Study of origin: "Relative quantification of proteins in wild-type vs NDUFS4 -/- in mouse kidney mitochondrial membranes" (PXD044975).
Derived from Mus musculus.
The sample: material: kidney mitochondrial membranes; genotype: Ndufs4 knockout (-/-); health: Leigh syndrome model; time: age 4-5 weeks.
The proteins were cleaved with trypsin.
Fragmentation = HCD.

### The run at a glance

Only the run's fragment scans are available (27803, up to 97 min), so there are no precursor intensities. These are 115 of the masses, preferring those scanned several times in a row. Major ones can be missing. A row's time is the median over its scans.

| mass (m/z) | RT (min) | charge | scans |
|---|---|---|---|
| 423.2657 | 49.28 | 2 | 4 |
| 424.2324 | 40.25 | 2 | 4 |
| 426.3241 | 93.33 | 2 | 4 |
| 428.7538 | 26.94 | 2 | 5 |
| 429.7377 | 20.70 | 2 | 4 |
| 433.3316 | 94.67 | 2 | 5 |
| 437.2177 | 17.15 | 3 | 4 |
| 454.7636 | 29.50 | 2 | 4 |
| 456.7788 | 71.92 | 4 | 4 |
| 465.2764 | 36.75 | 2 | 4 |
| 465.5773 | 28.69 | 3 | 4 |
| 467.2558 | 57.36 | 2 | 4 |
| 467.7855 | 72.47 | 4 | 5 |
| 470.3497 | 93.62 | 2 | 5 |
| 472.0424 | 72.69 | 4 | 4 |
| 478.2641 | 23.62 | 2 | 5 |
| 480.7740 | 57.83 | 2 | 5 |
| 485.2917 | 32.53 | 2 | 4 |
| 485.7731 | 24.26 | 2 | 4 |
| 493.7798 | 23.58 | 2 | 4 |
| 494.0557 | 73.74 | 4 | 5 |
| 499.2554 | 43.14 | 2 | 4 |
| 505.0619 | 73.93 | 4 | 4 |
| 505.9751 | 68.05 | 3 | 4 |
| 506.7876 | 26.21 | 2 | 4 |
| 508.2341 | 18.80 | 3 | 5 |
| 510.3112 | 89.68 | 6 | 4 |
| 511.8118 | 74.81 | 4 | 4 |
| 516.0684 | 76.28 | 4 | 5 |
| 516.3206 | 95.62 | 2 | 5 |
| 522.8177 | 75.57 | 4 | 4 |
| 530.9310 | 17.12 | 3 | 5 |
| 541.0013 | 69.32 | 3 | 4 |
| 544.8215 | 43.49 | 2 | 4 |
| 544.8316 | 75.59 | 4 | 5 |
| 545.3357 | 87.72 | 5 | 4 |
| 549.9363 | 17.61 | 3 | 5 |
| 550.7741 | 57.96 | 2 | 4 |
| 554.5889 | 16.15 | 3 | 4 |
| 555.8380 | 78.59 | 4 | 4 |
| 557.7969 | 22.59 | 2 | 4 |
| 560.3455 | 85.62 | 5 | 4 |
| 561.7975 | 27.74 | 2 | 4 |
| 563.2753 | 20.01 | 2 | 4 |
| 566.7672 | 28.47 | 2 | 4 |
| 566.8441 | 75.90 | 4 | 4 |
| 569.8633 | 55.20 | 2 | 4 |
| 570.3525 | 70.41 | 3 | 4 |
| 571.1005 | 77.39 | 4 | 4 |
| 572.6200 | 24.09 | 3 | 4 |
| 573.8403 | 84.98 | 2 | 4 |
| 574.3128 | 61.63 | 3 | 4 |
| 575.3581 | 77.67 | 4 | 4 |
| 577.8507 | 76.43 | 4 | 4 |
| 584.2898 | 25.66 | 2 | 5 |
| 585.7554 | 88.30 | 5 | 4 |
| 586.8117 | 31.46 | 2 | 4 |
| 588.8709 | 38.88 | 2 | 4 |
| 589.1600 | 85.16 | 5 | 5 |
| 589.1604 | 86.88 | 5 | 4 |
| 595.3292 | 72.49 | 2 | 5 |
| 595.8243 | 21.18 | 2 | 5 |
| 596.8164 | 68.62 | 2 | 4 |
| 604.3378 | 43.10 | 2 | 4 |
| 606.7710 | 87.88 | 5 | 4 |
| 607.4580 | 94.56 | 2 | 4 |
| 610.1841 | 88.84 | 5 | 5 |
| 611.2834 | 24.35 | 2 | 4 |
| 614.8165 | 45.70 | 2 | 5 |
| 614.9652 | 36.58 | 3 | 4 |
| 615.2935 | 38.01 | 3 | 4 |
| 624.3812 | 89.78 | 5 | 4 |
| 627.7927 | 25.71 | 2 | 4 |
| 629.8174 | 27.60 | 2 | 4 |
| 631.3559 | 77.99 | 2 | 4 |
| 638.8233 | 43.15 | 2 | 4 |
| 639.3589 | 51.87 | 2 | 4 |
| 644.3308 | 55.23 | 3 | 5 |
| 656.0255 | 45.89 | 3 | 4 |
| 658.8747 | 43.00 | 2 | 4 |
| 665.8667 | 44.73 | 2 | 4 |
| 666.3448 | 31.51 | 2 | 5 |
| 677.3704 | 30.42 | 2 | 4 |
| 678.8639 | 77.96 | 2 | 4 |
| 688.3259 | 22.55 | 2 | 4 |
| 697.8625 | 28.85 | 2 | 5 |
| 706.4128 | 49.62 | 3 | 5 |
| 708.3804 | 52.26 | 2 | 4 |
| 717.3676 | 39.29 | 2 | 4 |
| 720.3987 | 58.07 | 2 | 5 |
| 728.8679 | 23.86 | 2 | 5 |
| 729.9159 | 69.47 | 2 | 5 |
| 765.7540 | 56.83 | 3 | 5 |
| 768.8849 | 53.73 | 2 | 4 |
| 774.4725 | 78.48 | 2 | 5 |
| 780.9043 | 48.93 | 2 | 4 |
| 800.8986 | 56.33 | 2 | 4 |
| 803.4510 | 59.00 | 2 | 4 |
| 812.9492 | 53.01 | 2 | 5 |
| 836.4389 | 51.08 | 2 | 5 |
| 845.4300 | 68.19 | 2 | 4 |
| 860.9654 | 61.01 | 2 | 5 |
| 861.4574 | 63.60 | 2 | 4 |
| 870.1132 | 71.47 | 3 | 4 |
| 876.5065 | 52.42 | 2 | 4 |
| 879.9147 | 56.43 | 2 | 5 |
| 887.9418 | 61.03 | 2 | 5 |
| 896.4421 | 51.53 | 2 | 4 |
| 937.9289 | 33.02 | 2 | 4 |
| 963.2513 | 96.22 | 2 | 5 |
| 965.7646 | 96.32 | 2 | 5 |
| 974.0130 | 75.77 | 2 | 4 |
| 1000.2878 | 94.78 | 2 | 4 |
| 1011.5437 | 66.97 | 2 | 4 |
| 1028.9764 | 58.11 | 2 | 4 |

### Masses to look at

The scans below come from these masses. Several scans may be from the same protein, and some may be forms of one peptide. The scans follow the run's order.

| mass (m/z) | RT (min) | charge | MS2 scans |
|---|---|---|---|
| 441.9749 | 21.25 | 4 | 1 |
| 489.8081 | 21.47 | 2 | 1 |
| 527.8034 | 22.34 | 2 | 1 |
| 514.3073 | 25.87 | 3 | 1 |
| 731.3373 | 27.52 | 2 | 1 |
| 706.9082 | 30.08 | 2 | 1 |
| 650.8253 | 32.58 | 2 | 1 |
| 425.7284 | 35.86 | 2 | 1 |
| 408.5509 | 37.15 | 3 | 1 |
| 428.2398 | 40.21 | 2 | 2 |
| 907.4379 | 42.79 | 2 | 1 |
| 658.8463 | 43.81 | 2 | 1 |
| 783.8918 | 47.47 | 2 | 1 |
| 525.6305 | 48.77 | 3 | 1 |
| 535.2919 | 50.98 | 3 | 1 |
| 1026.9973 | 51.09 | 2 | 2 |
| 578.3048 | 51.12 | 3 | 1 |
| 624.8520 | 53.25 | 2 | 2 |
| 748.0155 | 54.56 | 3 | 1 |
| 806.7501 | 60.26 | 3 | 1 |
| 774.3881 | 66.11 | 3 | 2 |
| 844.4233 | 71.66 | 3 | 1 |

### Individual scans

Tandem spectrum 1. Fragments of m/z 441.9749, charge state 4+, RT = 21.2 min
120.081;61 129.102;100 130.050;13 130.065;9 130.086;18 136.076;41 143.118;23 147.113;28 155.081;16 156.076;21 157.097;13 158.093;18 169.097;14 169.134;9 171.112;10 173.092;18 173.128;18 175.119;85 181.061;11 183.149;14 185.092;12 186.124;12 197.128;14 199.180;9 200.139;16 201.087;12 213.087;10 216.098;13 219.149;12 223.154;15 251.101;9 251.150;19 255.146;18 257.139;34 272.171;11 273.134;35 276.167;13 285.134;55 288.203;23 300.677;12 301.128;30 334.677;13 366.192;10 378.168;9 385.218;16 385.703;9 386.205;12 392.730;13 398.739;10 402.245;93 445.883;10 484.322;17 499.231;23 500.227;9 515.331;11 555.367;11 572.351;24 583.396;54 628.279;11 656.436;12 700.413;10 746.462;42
Interpreted peaks: Imm-F (120.081), y1-NH3 (158.093), y1 (175.119), a2 (257.139), b2 (285.134), y2 (288.203), b3-H2O (366.192), y3-NH3 (385.218), y3 (402.245), b4 (499.231), y4 (515.331), y5 (572.351), b5 (628.279), y6 (700.413)
Best candidate: HFVDEHGKDQGINIR (prob. 0.99)
Source protein: Clathrin interactor 1 (Clint1, Q99KN9)

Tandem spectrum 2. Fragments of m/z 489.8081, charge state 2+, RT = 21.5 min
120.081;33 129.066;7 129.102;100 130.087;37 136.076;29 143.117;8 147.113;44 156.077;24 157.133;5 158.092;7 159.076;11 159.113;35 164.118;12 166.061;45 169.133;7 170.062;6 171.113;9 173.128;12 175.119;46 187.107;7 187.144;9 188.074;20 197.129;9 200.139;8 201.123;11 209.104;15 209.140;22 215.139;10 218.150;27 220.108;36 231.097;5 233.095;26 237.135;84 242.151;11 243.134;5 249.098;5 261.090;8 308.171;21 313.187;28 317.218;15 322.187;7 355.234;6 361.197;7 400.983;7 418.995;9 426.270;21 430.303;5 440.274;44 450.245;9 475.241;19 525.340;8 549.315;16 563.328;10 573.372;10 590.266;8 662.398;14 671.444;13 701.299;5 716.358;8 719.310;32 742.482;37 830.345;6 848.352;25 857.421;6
Interpreted peaks: y1-H2O (129.102), y1-NH3 (130.087), y1 (147.113), y2-H2O (200.139), y2-NH3 (201.123), a2 (209.140), y2 (218.150), b2 (237.135), b3 (308.171), internal ALQ (313.187), y3 (317.218), internal HAL (322.187), internal LQI (355.234), internal ALQI (426.270), y4 (430.303), y8++ (440.274), internal HALQ (450.245), b5 (549.315), b6 (662.398), y6 (671.444), y7 (742.482)
Best candidate: VHALQIVAK (prob. 0.99)
Source protein: Hydroxyacid-oxoacid transhydrogenase, mitochondrial (Adhfe1, Q8R0N6)

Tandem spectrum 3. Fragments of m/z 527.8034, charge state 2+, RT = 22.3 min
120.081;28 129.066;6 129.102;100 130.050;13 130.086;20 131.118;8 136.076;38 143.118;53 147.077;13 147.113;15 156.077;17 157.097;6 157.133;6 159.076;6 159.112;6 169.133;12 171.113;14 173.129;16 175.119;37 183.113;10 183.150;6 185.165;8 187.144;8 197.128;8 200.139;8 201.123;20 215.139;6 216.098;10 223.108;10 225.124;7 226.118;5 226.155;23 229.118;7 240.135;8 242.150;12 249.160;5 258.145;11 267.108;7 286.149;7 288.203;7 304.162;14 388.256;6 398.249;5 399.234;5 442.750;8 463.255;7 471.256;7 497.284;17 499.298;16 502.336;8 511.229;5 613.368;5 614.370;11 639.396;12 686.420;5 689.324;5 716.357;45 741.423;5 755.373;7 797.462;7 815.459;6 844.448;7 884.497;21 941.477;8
Interpreted peaks: a2 (143.118), b2 (171.113), y1 (175.119), b3-H2O (240.135), b3 (258.145), y2 (288.203), y7++ (399.234), y8++ (442.750), y9++ (499.298), y4 (502.336), y5 (639.396), y7 (797.462), y8 (884.497)
Best candidate: GISSAHTLLR (prob. 0.99)
Source protein: Alpha-aminoadipic semialdehyde synthase, mitochondrial (Aass, Q99K67)

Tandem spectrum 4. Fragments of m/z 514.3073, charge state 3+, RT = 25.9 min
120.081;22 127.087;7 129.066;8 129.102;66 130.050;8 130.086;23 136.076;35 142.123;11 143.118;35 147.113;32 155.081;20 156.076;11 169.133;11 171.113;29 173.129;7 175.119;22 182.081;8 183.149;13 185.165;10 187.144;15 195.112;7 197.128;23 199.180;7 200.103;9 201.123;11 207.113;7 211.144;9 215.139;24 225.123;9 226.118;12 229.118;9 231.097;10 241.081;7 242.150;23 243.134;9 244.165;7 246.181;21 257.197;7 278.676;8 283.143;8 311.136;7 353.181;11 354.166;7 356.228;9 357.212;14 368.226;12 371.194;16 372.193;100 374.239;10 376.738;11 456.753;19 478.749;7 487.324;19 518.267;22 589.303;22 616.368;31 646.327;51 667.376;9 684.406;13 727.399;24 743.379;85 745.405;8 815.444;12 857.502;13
Interpreted peaks: b2++ (129.102), y1-NH3 (130.086), y1 (147.113), y4++ (244.165), y2 (246.181), b2 (257.197), b5++ (278.676), internal LQE-H2O (353.181), y3-H2O (356.228), y3-NH3 (357.212), internal LQE (371.194), y3 (374.239), y4 (487.324), y5 (616.368), b6-NH3 (667.376), b6 (684.406), y6-NH3 (727.399), y7 (857.502)
Best candidate: KKVEAQLQELQVK (prob. 0.99)
Source protein: Myosin-9 (Myh9, Q8VDD5)

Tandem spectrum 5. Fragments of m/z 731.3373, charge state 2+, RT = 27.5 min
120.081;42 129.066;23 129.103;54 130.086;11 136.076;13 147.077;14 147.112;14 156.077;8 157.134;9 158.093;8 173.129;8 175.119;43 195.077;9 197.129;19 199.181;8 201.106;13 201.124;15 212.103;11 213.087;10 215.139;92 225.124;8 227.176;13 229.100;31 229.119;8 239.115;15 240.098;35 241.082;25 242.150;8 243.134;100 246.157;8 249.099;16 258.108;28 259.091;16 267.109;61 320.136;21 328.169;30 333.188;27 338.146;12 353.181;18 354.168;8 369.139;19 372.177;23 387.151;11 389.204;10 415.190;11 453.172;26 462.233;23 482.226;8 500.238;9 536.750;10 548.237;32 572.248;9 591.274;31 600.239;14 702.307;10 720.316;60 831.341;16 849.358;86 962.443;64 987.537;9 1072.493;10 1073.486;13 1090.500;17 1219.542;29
Interpreted peaks: y1-NH3 (158.093), y1 (175.119), a2 (215.139), b2-H2O (225.124), internal EQ-H2O (240.098), internal EE-H2O (241.082), internal QL (242.150), b2 (243.134), y2 (246.157), internal EQ (258.108), internal EE (259.091), y3 (333.188), b3-H2O (354.168), internal EEQ-H2O (369.139), b3 (372.177), internal EEQ (387.151), y4 (462.233), b4-H2O (482.226), b4 (500.238), y9-H2O++ (536.750), y5 (591.274), y6-H2O (702.307), y6 (720.316), y7-H2O (831.341), y7 (849.358), y8 (962.443), y9-H2O (1072.493), y9 (1090.500), y10 (1219.542)
Best candidate: LEEQLEEEESAR (prob. 0.99)
Source protein: Myosin-9 (Myh9, Q8VDD5)

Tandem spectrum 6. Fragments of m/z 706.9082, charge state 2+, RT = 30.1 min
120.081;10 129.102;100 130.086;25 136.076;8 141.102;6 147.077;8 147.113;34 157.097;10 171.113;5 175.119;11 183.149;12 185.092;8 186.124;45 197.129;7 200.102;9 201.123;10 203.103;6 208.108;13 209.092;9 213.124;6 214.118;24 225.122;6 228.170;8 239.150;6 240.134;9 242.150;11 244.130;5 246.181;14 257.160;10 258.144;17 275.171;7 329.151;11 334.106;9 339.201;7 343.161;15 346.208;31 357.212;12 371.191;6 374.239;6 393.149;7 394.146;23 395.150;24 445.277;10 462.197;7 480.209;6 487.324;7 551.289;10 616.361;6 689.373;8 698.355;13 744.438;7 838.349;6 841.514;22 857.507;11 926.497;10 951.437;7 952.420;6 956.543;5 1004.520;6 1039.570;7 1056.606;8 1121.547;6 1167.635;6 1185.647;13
Relative to scan 4, this peptide measures about 128.10 Da lighter. Recurring here: that scan's y1, y2, y3, y4, y5 and y7.
Interpreted peaks: y1-H2O (129.102), y1-NH3 (130.086), y1 (147.113), b2 (228.170), y2 (246.181), b3-H2O (339.201), b3 (357.212), internal LQE (371.191), y3 (374.239), y4 (487.324), y5 (616.361), y7 (857.507), b8 (926.497), b9 (1039.570), y9 (1056.606), b10 (1167.635), y10 (1185.647)
Best candidate: KVEAQLQELQVK (prob. 0.99)
Source protein: Myosin-9 (Myh9, Q8VDD5)

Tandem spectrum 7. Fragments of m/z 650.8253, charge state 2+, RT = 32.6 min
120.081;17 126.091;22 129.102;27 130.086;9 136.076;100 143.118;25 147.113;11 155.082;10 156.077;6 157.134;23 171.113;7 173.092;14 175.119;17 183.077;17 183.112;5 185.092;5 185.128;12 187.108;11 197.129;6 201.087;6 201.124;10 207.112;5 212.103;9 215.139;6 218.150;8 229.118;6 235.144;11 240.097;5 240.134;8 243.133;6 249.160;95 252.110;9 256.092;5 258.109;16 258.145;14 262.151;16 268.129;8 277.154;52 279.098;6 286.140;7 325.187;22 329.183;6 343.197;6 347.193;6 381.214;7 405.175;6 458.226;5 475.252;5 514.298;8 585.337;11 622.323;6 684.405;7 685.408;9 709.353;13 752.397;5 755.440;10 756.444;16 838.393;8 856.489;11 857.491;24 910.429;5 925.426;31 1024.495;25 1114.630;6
Interpreted peaks: Imm-F (120.081), y1-H2O (129.102), y1-NH3 (130.086), Imm-Y (136.076), y1 (147.113), internal EA-CO (173.092), internal EA-H2O (183.077), internal VS (187.108), internal EA (201.087), y2-NH3 (201.124), y2 (218.150), internal QE-H2O (240.097), a2 (249.160), internal QE (258.109), b2 (277.154), y3-H2O (329.183), y3 (347.193), internal FQE (405.175), y4-NH3 (458.226), y4 (475.252), y5 (622.323), y6 (709.353), y7 (838.393), y8 (925.426), y9 (1024.495)
Best candidate: IYVSESFQEAK (prob. 0.99)
Source protein: Transcription factor A, mitochondrial (Tfam, P40630)

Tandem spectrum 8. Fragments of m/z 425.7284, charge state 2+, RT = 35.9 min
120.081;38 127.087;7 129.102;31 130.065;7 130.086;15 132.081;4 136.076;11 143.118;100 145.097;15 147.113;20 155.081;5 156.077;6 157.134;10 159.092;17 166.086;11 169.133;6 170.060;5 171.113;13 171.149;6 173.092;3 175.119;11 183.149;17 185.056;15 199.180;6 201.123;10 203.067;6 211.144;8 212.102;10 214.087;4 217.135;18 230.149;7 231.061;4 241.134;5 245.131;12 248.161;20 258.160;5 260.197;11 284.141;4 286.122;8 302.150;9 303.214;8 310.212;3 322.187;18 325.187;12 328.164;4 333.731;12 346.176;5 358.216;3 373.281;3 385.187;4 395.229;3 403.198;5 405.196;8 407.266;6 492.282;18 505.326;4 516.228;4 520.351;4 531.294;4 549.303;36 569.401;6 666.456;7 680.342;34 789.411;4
Interpreted peaks: Imm-F (120.081), internal GP-CO (127.087), y1-H2O (129.102), y1-NH3 (130.086), a2 (143.118), y1 (147.113), internal GP (155.081), b2 (171.113), internal LM-CO (217.135), y2-H2O (230.149), internal LM (245.131), y2 (248.161), b3-H2O (284.141), internal MGP (286.122), b3 (302.150), internal PFT-H2O (328.164), internal PFT (346.176), y3 (395.229), internal GPFT (403.198), y4 (492.282), y5-H2O (531.294), y5 (549.303), y6 (680.342)
Best candidate: GLMGPFTK (prob. 0.99)
Source protein: Alpha-aminoadipic semialdehyde synthase, mitochondrial (Aass, Q99K67)

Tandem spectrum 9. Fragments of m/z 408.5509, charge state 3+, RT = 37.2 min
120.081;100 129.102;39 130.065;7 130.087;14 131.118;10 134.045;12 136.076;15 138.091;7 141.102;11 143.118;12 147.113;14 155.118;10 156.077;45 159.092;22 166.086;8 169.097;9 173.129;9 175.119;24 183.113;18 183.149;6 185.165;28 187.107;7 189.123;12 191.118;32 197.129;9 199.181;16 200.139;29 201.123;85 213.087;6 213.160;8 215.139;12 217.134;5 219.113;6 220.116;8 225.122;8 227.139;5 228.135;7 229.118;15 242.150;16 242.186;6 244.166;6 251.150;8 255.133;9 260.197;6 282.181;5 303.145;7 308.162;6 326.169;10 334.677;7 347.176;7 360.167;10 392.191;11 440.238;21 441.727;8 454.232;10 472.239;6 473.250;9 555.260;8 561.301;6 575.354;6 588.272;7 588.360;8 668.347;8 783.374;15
Interpreted peaks: y1 (175.119), a2 (201.123), b2 (229.118), y5++ (334.677), y6++ (392.191), y3 (440.238), y7++ (441.727), y4 (555.260), y5 (668.347), y6 (783.374)
Best candidate: DLLVDLDHQR (prob. 0.99)
Source protein: Myosin-9 (Myh9, Q8VDD5)

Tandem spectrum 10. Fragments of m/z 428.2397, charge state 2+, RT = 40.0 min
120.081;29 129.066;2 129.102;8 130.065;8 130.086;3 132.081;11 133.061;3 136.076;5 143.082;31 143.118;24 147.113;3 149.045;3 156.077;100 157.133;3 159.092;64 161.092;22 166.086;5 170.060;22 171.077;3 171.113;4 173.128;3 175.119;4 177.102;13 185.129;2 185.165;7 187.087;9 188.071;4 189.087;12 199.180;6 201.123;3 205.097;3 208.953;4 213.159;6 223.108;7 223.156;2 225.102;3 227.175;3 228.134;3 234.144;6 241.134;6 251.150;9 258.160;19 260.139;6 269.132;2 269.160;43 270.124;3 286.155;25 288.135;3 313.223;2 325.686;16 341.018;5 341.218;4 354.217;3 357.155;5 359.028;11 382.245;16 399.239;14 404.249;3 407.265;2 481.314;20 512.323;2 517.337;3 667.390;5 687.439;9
Interpreted peaks: y1 (156.077), Imm-W (159.092), a2 (161.092), b2-H2O (171.077), internal VI-CO (185.165), b2 (189.087), internal IL-CO (199.180), internal VI (213.159), internal IL (227.175), y2-H2O (251.150), internal WV-CO (258.160), internal TW-CO (260.139), y2 (269.160), internal TW-H2O (270.124), internal WV (286.155), internal TW (288.135), b3-H2O (357.155), y3 (382.245), internal WVI (399.239), y4 (481.314), internal WVIL (512.323), y5 (667.390)
Best candidate: STWVILH (prob. 0.98)
Source protein: Cytochrome b5 (Cyb5a, P56395)

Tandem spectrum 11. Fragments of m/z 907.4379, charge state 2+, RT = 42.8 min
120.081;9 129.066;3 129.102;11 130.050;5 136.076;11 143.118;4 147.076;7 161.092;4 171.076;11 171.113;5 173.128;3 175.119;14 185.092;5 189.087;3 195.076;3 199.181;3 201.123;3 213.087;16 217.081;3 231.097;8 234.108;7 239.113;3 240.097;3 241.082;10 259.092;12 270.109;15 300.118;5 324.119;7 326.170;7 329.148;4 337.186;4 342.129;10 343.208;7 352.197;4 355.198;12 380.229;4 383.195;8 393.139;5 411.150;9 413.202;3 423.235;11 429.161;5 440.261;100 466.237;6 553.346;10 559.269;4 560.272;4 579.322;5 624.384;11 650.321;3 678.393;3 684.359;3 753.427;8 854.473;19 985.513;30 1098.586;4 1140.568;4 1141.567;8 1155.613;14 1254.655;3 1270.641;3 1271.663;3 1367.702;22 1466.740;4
Interpreted peaks: internal GI-CO (143.118), internal TS-CO (161.092), internal TS-H2O (171.076), internal GI (171.113), y1 (175.119), internal SP (185.092), internal TS (189.087), internal PD (213.087), a2 (231.097), b2-H2O (241.082), b2 (259.092), internal PDG (270.109), internal SPD (300.118), b3-H2O (342.129), y3 (343.208), internal PDGI (383.195), y4-NH3 (423.235), b4-H2O (429.161), y4 (440.261), y5 (553.346), y6 (624.384), y13++ (684.359), y7 (753.427), y8 (854.473), y9 (985.513), y10 (1098.586), y11 (1155.613), y12 (1270.641), y13 (1367.702)
Best candidate: EETSPDGIMTEALPPAR (prob. 0.99)
Source protein: NADH dehydrogenase [ubiquinone] 1 beta subcomplex subunit 9 (Ndufb9, Q9CQJ8)

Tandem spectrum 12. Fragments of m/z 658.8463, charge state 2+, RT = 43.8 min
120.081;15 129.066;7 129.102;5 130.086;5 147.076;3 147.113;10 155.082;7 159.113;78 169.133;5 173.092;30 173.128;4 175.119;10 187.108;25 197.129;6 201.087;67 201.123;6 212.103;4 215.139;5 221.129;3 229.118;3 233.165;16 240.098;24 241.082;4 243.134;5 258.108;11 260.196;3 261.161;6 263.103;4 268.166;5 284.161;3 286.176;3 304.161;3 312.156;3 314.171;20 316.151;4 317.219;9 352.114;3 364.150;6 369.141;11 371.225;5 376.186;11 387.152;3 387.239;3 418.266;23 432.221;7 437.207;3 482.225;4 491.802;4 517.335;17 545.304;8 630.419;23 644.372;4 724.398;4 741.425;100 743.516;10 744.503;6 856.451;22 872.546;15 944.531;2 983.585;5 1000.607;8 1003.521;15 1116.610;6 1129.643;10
Interpreted peaks: Imm-F (120.081), internal PV-CO (169.133), a2 (173.092), y1 (175.119), internal PV (197.129), b2 (201.087), internal EL-CO (215.139), internal LF-CO (233.165), internal QE-H2O (240.098), internal EL (243.134), internal QE (258.108), internal LF (261.161), internal FD (263.103), a3 (286.176), y2 (304.161), internal DPV (312.156), b3 (314.171), internal LFD (376.186), y3 (432.221), y4 (545.304), y5 (644.372), y6-NH3 (724.398), y6 (741.425), y7 (856.451), y8 (1003.521), y9 (1116.610)
Best candidate: AELFDPVIQER (prob. 0.99)
Source protein: Creatine kinase U-type, mitochondrial (Ckmt1, P30275)

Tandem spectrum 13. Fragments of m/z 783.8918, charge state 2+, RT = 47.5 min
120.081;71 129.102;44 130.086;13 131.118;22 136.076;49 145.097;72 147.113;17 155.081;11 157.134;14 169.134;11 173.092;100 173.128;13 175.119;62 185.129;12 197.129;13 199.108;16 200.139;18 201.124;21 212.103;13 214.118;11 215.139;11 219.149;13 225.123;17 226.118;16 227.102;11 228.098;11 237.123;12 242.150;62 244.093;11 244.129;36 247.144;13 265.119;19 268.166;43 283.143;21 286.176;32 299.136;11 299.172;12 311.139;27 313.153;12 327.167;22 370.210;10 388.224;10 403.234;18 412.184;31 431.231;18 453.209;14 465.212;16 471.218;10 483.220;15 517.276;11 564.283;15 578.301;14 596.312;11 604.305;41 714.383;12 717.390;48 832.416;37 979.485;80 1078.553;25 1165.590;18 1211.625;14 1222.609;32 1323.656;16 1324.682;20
Interpreted peaks: Imm-F (120.081), a2 (145.097), b2-H2O (155.081), b2 (173.092), internal IS-CO (173.128), y1 (175.119), internal IS (201.124), internal VF-CO (219.149), b3-H2O (226.118), b3 (244.129), internal VF (247.144), b4-H2O (327.167), y3 (403.234), b6-H2O (471.218), y4 (517.276), y5 (604.305), y6 (717.390), y7 (832.416), y8 (979.485), y9 (1078.553), y10 (1165.590), y11 (1222.609), y12 (1323.656)
Best candidate: TAATGSVFDISNLDR (prob. 0.99)
Source protein: Creatine kinase U-type, mitochondrial (Ckmt1, P30275)

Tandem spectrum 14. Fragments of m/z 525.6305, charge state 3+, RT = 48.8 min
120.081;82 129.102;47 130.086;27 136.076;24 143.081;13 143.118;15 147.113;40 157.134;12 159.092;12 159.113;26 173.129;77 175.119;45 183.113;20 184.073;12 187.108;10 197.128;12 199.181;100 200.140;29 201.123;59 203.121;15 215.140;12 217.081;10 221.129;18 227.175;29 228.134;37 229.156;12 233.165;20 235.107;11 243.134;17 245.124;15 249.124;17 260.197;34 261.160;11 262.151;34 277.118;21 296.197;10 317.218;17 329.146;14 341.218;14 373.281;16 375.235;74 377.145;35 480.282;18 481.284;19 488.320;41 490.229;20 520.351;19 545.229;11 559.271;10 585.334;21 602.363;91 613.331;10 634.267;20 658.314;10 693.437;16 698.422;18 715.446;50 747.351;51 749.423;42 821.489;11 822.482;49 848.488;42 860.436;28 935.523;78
Interpreted peaks: y1 (175.119), y2-NH3 (245.124), y2 (262.151), internal ILN (341.218), y3 (375.235), y4 (488.320), y5-NH3 (585.334), y5 (602.363), b6 (634.267), y6-NH3 (698.422), y6 (715.446), b7 (747.351), b8 (860.436)
Best candidate: STSKDDLILNIISR (prob. 0.99)
Source protein: Transmembrane protein 126A (Tmem126a, Q9D8Y1)

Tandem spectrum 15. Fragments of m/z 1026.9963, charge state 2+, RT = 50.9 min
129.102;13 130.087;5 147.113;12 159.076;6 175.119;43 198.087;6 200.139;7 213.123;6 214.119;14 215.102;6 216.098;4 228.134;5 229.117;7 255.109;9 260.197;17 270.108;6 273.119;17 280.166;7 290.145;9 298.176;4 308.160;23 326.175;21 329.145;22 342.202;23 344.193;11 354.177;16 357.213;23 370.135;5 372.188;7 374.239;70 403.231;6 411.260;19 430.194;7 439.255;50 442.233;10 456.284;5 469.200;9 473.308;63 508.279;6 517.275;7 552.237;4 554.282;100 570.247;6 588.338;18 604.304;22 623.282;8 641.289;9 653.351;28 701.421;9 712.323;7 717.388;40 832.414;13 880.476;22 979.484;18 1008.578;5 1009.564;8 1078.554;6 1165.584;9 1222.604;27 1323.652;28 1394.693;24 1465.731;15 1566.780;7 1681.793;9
Compared with scan 13, the neutral mass is about 486.21 Da heavier. Recurring here: scan 13's y5, y6, y7, y8, y9, y10, y11 and y12.
Interpreted peaks: b2 (159.076), y1 (175.119), b3-H2O (198.087), internal GGV (214.119), b3 (216.098), b4-H2O (255.109), b4 (273.119), y2 (290.145), internal GGVD (329.145), a5 (344.193), b5-H2O (354.177), b5 (372.188), y3 (403.231), internal DISN (430.194), b6-H2O (469.200), y4 (517.275), b7-H2O (570.247), y5 (604.304), b8-H2O (641.289), b9-H2O (712.323), y6 (717.388), y7 (832.414), y8 (979.484), y9 (1078.554), y10 (1165.584), y11 (1222.604), y12 (1323.652), y13 (1394.693), y14 (1465.731), y15 (1566.780), y16 (1681.793)
Best candidate: GTGGVDTAATGSVFDISNLDR (prob. 0.99)
Source protein: Creatine kinase U-type, mitochondrial (Ckmt1, P30275)

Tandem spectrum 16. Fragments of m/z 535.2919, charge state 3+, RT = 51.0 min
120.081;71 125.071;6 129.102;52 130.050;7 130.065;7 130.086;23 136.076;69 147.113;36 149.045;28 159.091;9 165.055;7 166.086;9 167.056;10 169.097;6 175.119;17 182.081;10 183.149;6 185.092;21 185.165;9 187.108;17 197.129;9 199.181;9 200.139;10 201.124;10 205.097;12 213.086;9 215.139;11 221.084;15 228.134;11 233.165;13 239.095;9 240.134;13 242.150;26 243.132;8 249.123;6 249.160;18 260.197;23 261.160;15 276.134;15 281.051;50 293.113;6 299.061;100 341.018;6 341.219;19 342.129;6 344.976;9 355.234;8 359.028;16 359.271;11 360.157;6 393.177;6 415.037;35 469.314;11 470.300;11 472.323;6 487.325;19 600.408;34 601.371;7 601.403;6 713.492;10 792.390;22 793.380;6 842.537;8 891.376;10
Interpreted peaks: y1-H2O (129.102), y1-NH3 (130.086), Imm-Y (136.076), y1 (147.113), a2 (185.092), b2 (213.086), y2 (260.197), internal LQV (341.219), b3 (342.129), internal LLQ (355.234), y4-H2O (469.314), y4-NH3 (470.300), y4 (487.325), y5 (600.408), y6 (713.492), y7 (842.537), b7 (891.376)
Best candidate: DPEKYEELLQVIK (prob. 0.99)
Source protein: NADPH-dependent 3-demethoxyubiquinone 3-hydroxylase, mitochondrial (Coq7, P97478)

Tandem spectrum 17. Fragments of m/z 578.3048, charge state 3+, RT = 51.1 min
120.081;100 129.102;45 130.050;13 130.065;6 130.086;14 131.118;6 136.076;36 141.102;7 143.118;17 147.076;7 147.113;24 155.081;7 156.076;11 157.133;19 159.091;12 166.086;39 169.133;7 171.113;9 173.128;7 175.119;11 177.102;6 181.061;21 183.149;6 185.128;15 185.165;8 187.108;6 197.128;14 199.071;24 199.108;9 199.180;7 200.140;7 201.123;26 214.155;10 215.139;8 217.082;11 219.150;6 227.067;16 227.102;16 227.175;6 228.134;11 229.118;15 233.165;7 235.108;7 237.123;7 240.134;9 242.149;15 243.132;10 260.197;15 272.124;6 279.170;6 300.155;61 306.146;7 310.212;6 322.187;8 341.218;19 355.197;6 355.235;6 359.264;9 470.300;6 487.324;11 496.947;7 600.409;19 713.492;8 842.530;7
Against scan 16, the neutral mass is about 129.04 Da heavier. Recurring here: scan 16's y1, y2, y4, y5, y6 and y7.
Interpreted peaks: y1-H2O (129.102), y1-NH3 (130.086), Imm-Y (136.076), y1 (147.113), a2 (217.082), b2-H2O (227.067), y2 (260.197), y3 (359.264), y4-NH3 (470.300), y4 (487.324), y12+++ (496.947), y5 (600.409), y6 (713.492), y7 (842.530)
Best candidate: EDPEKYEELLQVIK (prob. 0.99)
Source protein: NADPH-dependent 3-demethoxyubiquinone 3-hydroxylase, mitochondrial (Coq7, P97478)

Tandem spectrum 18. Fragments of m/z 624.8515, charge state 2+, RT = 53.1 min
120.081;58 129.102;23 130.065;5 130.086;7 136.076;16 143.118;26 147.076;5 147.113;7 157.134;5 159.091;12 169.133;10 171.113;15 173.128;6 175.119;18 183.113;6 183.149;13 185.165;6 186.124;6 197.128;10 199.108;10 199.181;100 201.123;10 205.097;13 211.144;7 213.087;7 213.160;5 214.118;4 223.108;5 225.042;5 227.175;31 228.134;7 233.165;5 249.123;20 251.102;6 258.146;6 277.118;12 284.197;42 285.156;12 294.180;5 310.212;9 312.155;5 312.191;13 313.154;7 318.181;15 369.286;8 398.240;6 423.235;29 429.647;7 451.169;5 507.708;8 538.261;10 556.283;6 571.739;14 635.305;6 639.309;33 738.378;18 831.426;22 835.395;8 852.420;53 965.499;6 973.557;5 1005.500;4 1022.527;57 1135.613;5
Interpreted peaks: Imm-F (120.081), internal LG-CO (143.118), internal LG (171.113), internal VT-CO (173.128), y1 (175.119), internal VT-H2O (183.113), internal NV-CO (186.124), a2 (199.181), internal VT (201.123), internal NV (214.118), b2 (227.175), internal IN (228.134), internal FT (249.123), b3 (284.197), internal GIN (285.156), internal LGIN (398.240), y3 (423.235), y4 (538.261), y5 (639.309), y6 (738.378), y7-NH3 (835.395), y7 (852.420), y8 (965.499), y9-NH3 (1005.500), y9 (1022.527), y10 (1135.613)
Best candidate: LLGINVTDFTR (prob. 0.99)
Source protein: Myosin-9 (Myh9, Q8VDD5)

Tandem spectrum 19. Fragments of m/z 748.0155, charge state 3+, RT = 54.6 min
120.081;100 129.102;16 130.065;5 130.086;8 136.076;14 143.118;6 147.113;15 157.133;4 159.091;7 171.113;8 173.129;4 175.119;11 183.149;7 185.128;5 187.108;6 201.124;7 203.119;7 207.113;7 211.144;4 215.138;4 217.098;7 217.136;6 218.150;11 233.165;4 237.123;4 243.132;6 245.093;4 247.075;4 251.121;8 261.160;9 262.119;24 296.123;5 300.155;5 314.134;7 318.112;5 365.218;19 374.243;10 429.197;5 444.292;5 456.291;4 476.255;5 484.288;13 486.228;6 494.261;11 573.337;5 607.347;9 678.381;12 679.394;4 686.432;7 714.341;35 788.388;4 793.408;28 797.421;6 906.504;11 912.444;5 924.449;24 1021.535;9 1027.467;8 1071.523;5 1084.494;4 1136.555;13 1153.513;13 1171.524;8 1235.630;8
Interpreted peaks: Imm-F (120.081), y1-H2O (129.102), y1-NH3 (130.086), y1 (147.113), internal AI-CO (157.133), internal AI (185.128), y2-NH3 (201.124), internal IE-CO (215.138), y2 (218.150), internal IE (243.132), internal MD (247.075), internal PTD-H2O (296.123), internal DAI (300.155), internal PTD (314.134), internal MDA (318.112), y3 (365.218), internal DAIE (429.197), y4-H2O (476.255), internal VRVE (484.288), b4 (486.228), y4 (494.261), y5 (607.347), y6 (678.381), b6 (714.341), y7 (793.408), b8 (912.444), y8 (924.449), b9 (1027.467), y9 (1071.523), b10 (1084.494), b11-H2O (1153.513), b11 (1171.524)
Best candidate: DDVRVEPTDGSFMDAIEFAK (prob. 0.99)
Source protein: Hydroxyacid-oxoacid transhydrogenase, mitochondrial (Adhfe1, Q8R0N6)

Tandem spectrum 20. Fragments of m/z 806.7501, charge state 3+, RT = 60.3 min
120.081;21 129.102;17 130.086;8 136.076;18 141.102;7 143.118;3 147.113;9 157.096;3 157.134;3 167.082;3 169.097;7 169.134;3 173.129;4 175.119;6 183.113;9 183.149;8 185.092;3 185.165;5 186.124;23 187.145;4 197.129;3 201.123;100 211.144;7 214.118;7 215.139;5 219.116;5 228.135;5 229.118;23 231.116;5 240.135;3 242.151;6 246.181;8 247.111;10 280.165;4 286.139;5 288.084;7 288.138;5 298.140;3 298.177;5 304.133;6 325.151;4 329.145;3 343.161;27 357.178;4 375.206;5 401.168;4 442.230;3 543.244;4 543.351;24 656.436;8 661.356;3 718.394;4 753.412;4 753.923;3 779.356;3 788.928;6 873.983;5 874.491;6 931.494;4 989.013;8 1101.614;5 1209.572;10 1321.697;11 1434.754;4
Interpreted peaks: y1-H2O (129.102), y1-NH3 (130.086), Imm-Y (136.076), y1 (147.113), internal PS-CO (157.096), internal PS-H2O (167.082), internal IP-CO (183.149), internal PS (185.092), internal NV-CO (186.124), a2 (201.123), internal IP (211.144), internal NV (214.118), y4-NH3++ (215.139), internal LN (228.135), b2 (229.118), internal GLA (242.151), y2 (246.181), internal IPS-H2O (280.165), internal DGL (286.139), internal DDG (288.084), internal IPS (298.177), b3-H2O (325.151), internal NVD (329.145), b3 (343.161), internal DGLA (357.178), internal DDGL (401.168), b4 (442.230), y5 (543.351), y6 (656.436), y12++ (661.356), y14++ (753.412), y15++ (788.928), y17++ (873.983), y17++ isotope (874.491), y18++ (931.494), y19++ (989.013), y10 (1101.614), y12 (1321.697)
Best candidate: DLNVDDGLAALGYSKDDIPSLVK (prob. 0.99)
Source protein: Hydroxyacid-oxoacid transhydrogenase, mitochondrial (Adhfe1, Q8R0N6)

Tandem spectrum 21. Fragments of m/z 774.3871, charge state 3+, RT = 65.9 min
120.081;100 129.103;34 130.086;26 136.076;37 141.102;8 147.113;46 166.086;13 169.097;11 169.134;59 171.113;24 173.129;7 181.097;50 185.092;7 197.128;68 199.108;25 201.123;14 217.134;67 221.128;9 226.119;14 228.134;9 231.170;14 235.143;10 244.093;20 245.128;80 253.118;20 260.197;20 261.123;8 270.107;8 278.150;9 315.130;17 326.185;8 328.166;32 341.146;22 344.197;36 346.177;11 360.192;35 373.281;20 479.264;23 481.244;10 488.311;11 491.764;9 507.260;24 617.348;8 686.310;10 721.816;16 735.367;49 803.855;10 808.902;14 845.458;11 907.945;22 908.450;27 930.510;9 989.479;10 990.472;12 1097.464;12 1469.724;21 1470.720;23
Interpreted peaks: Imm-F (120.081), y1-H2O (129.103), y1-NH3 (130.086), Imm-Y (136.076), y1 (147.113), internal PV-CO (169.134), internal PT-CO (171.113), internal PT-H2O (181.097), internal PV (197.128), internal PT (199.108), a2 (217.134), internal PQ (226.119), internal QD (244.093), b2 (245.128), y2 (260.197), internal YP (261.123), b3-H2O (326.185), internal PTF-H2O (328.166), internal PQD (341.146), b3 (344.197), internal PTF (346.177), internal PVY (360.192), y3 (373.281), a4 (479.264), y4 (488.311), y8++ (491.764), b4 (507.260), y5 (617.348), internal PTFPQD (686.310), y12++ (735.367), y13++ (808.902), y7 (845.458), y15++ (907.945), y15++ isotope (908.450), y16++ (989.479), y12 (1469.724), y12 isotope (1470.720)
Best candidate: FPVYPTFPQDFHEVEDLIK (prob. 0.99)
Source protein: Phenazine biosynthesis-like domain-containing protein 1 (Pbld1, Q9DCG6) (or a close relative)

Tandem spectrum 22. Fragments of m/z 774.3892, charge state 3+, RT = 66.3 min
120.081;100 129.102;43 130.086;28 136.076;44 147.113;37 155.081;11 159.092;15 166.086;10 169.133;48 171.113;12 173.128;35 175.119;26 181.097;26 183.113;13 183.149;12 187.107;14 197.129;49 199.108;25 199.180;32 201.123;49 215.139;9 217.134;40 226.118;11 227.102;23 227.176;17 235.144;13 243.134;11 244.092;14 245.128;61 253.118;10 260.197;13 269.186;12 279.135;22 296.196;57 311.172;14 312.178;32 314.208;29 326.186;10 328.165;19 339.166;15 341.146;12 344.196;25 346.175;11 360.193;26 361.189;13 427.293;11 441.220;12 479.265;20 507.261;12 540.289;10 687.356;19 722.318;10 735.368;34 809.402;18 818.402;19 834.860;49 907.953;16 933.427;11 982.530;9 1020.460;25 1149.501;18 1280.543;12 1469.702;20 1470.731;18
The same precursor as scan 21 and at about the same time. The peaks in common include that scan's b2, b3, b4, y1, y2, y12++ and y15++.
Interpreted peaks: Imm-F (120.081), y1-H2O (129.102), y1-NH3 (130.086), Imm-Y (136.076), y1 (147.113), a2 (217.134), b2 (245.128), y2 (260.197), b3-H2O (326.186), internal PTF-H2O (328.165), internal PQD (341.146), b3 (344.196), internal PTF (346.175), internal PVY (360.193), a4 (479.265), b4 (507.261), b6-H2O (687.356), y12++ (735.368), y15++ (907.953), y8 (982.530)
Best candidate: FPVYPTFPQDFHEVEDLIK (prob. 0.90)
Source protein: Phenazine biosynthesis-like domain-containing protein 1 (Pbld1, Q9DCG6) (or a close relative)

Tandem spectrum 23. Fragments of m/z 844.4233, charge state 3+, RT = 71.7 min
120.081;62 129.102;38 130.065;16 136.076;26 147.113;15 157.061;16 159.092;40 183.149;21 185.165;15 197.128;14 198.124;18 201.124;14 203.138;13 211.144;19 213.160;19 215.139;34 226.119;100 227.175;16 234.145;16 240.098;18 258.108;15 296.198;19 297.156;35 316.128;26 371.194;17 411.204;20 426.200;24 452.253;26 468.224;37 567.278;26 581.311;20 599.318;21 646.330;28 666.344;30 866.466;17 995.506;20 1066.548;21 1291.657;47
Interpreted peaks: Imm-F (120.081), y1-H2O (129.102), y1 (147.113), Imm-W (159.092), internal IV-CO (185.165), internal VP (197.128), internal PQ-CO (198.124), internal SI (201.124), internal IV (213.160), internal PQ (226.119), internal LL (227.175), y2 (234.145), internal EQ-H2O (240.098), internal EQ (258.108), internal PQA (297.156), b2 (316.128), b3-H2O (411.204), internal PQAE (426.200), y4 (452.253), b4-H2O (468.224), y5 (567.278), b5-H2O (581.311), b5 (599.318), y12++ (646.330), y6 (666.344), y8 (866.466), y9 (995.506), y10 (1066.548), y12 (1291.657)
Best candidate: EWLGLLGDEQVPQAESIVDAFSK (prob. 0.99)
Source protein: Alpha-aminoadipic semialdehyde synthase, mitochondrial (Aass, Q99K67)

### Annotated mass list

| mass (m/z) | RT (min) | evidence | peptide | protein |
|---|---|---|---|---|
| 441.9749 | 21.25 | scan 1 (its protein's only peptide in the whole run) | HFVDEHGKDQGINIR | Clint1 (rests on one peptide) |
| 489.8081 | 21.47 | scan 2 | VHALQIVAK | Adhfe1 |
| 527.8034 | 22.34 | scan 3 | GISSAHTLLR | Aass |
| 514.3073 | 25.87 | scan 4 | KKVEAQLQELQVK | Myh9 |
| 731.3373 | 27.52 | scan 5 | LEEQLEEEESAR | Myh9 |
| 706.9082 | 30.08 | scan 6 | KVEAQLQELQVK | Myh9 |
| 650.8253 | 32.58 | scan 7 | IYVSESFQEAK | Tfam |
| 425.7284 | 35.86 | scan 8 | GLMGPFTK | Aass |
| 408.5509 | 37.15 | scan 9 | DLLVDLDHQR | Myh9 |
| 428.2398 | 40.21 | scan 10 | STWVILH | Cyb5a |
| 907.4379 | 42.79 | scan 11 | EETSPDGIMTEALPPAR | Ndufb9 |
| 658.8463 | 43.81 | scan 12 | AELFDPVIQER | Ckmt1 |
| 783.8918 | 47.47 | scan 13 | TAATGSVFDISNLDR | Ckmt1 |
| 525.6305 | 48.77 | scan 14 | STSKDDLILNIISR | Tmem126a |
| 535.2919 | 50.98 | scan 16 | DPEKYEELLQVIK | Coq7 |
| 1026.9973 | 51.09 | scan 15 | GTGGVDTAATGSVFDISNLDR | Ckmt1 |
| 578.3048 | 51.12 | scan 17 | EDPEKYEELLQVIK | Coq7 |
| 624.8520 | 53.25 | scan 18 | LLGINVTDFTR | Myh9 |
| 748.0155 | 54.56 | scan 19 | DDVRVEPTDGSFMDAIEFAK | Adhfe1 |
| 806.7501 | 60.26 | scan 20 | DLNVDDGLAALGYSKDDIPSLVK | Adhfe1 |
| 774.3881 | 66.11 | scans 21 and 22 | FPVYPTFPQDFHEVEDLIK | Pbld1 (or a close relative) |
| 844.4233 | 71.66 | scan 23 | EWLGLLGDEQVPQAESIVDAFSK | Aass |

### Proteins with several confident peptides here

- Scans 2, 19 and 20: 3 peptides of Hydroxyacid-oxoacid transhydrogenase, mitochondrial (Adhfe1, Q8R0N6). These scans cover residues 106-125, 282-290 and 411-433 of its 465 residues.
- Scans 3, 8 and 23: 3 peptides of Alpha-aminoadipic semialdehyde synthase, mitochondrial (Aass, Q99K67). These scans cover residues 713-722, 798-820 and 894-901 of its 926 residues.
- Scans 4, 5, 6, 9 and 18: 5 peptides of Myosin-9 (Myh9, Q8VDD5). These scans cover residues 377-387, 948-959, 1248-1260 and 1424-1433 of its 1960 residues.
- Scans 12, 13 and 15: 3 peptides of Creatine kinase U-type, mitochondrial (Ckmt1, P30275). These scans cover residues 120-130 and 355-375 of its 418 residues.
- Scans 16 and 17: 2 peptides of NADPH-dependent 3-demethoxyubiquinone 3-hydroxylase, mitochondrial (Coq7, P97478). These scans cover residues 159-172 of its 217 residues.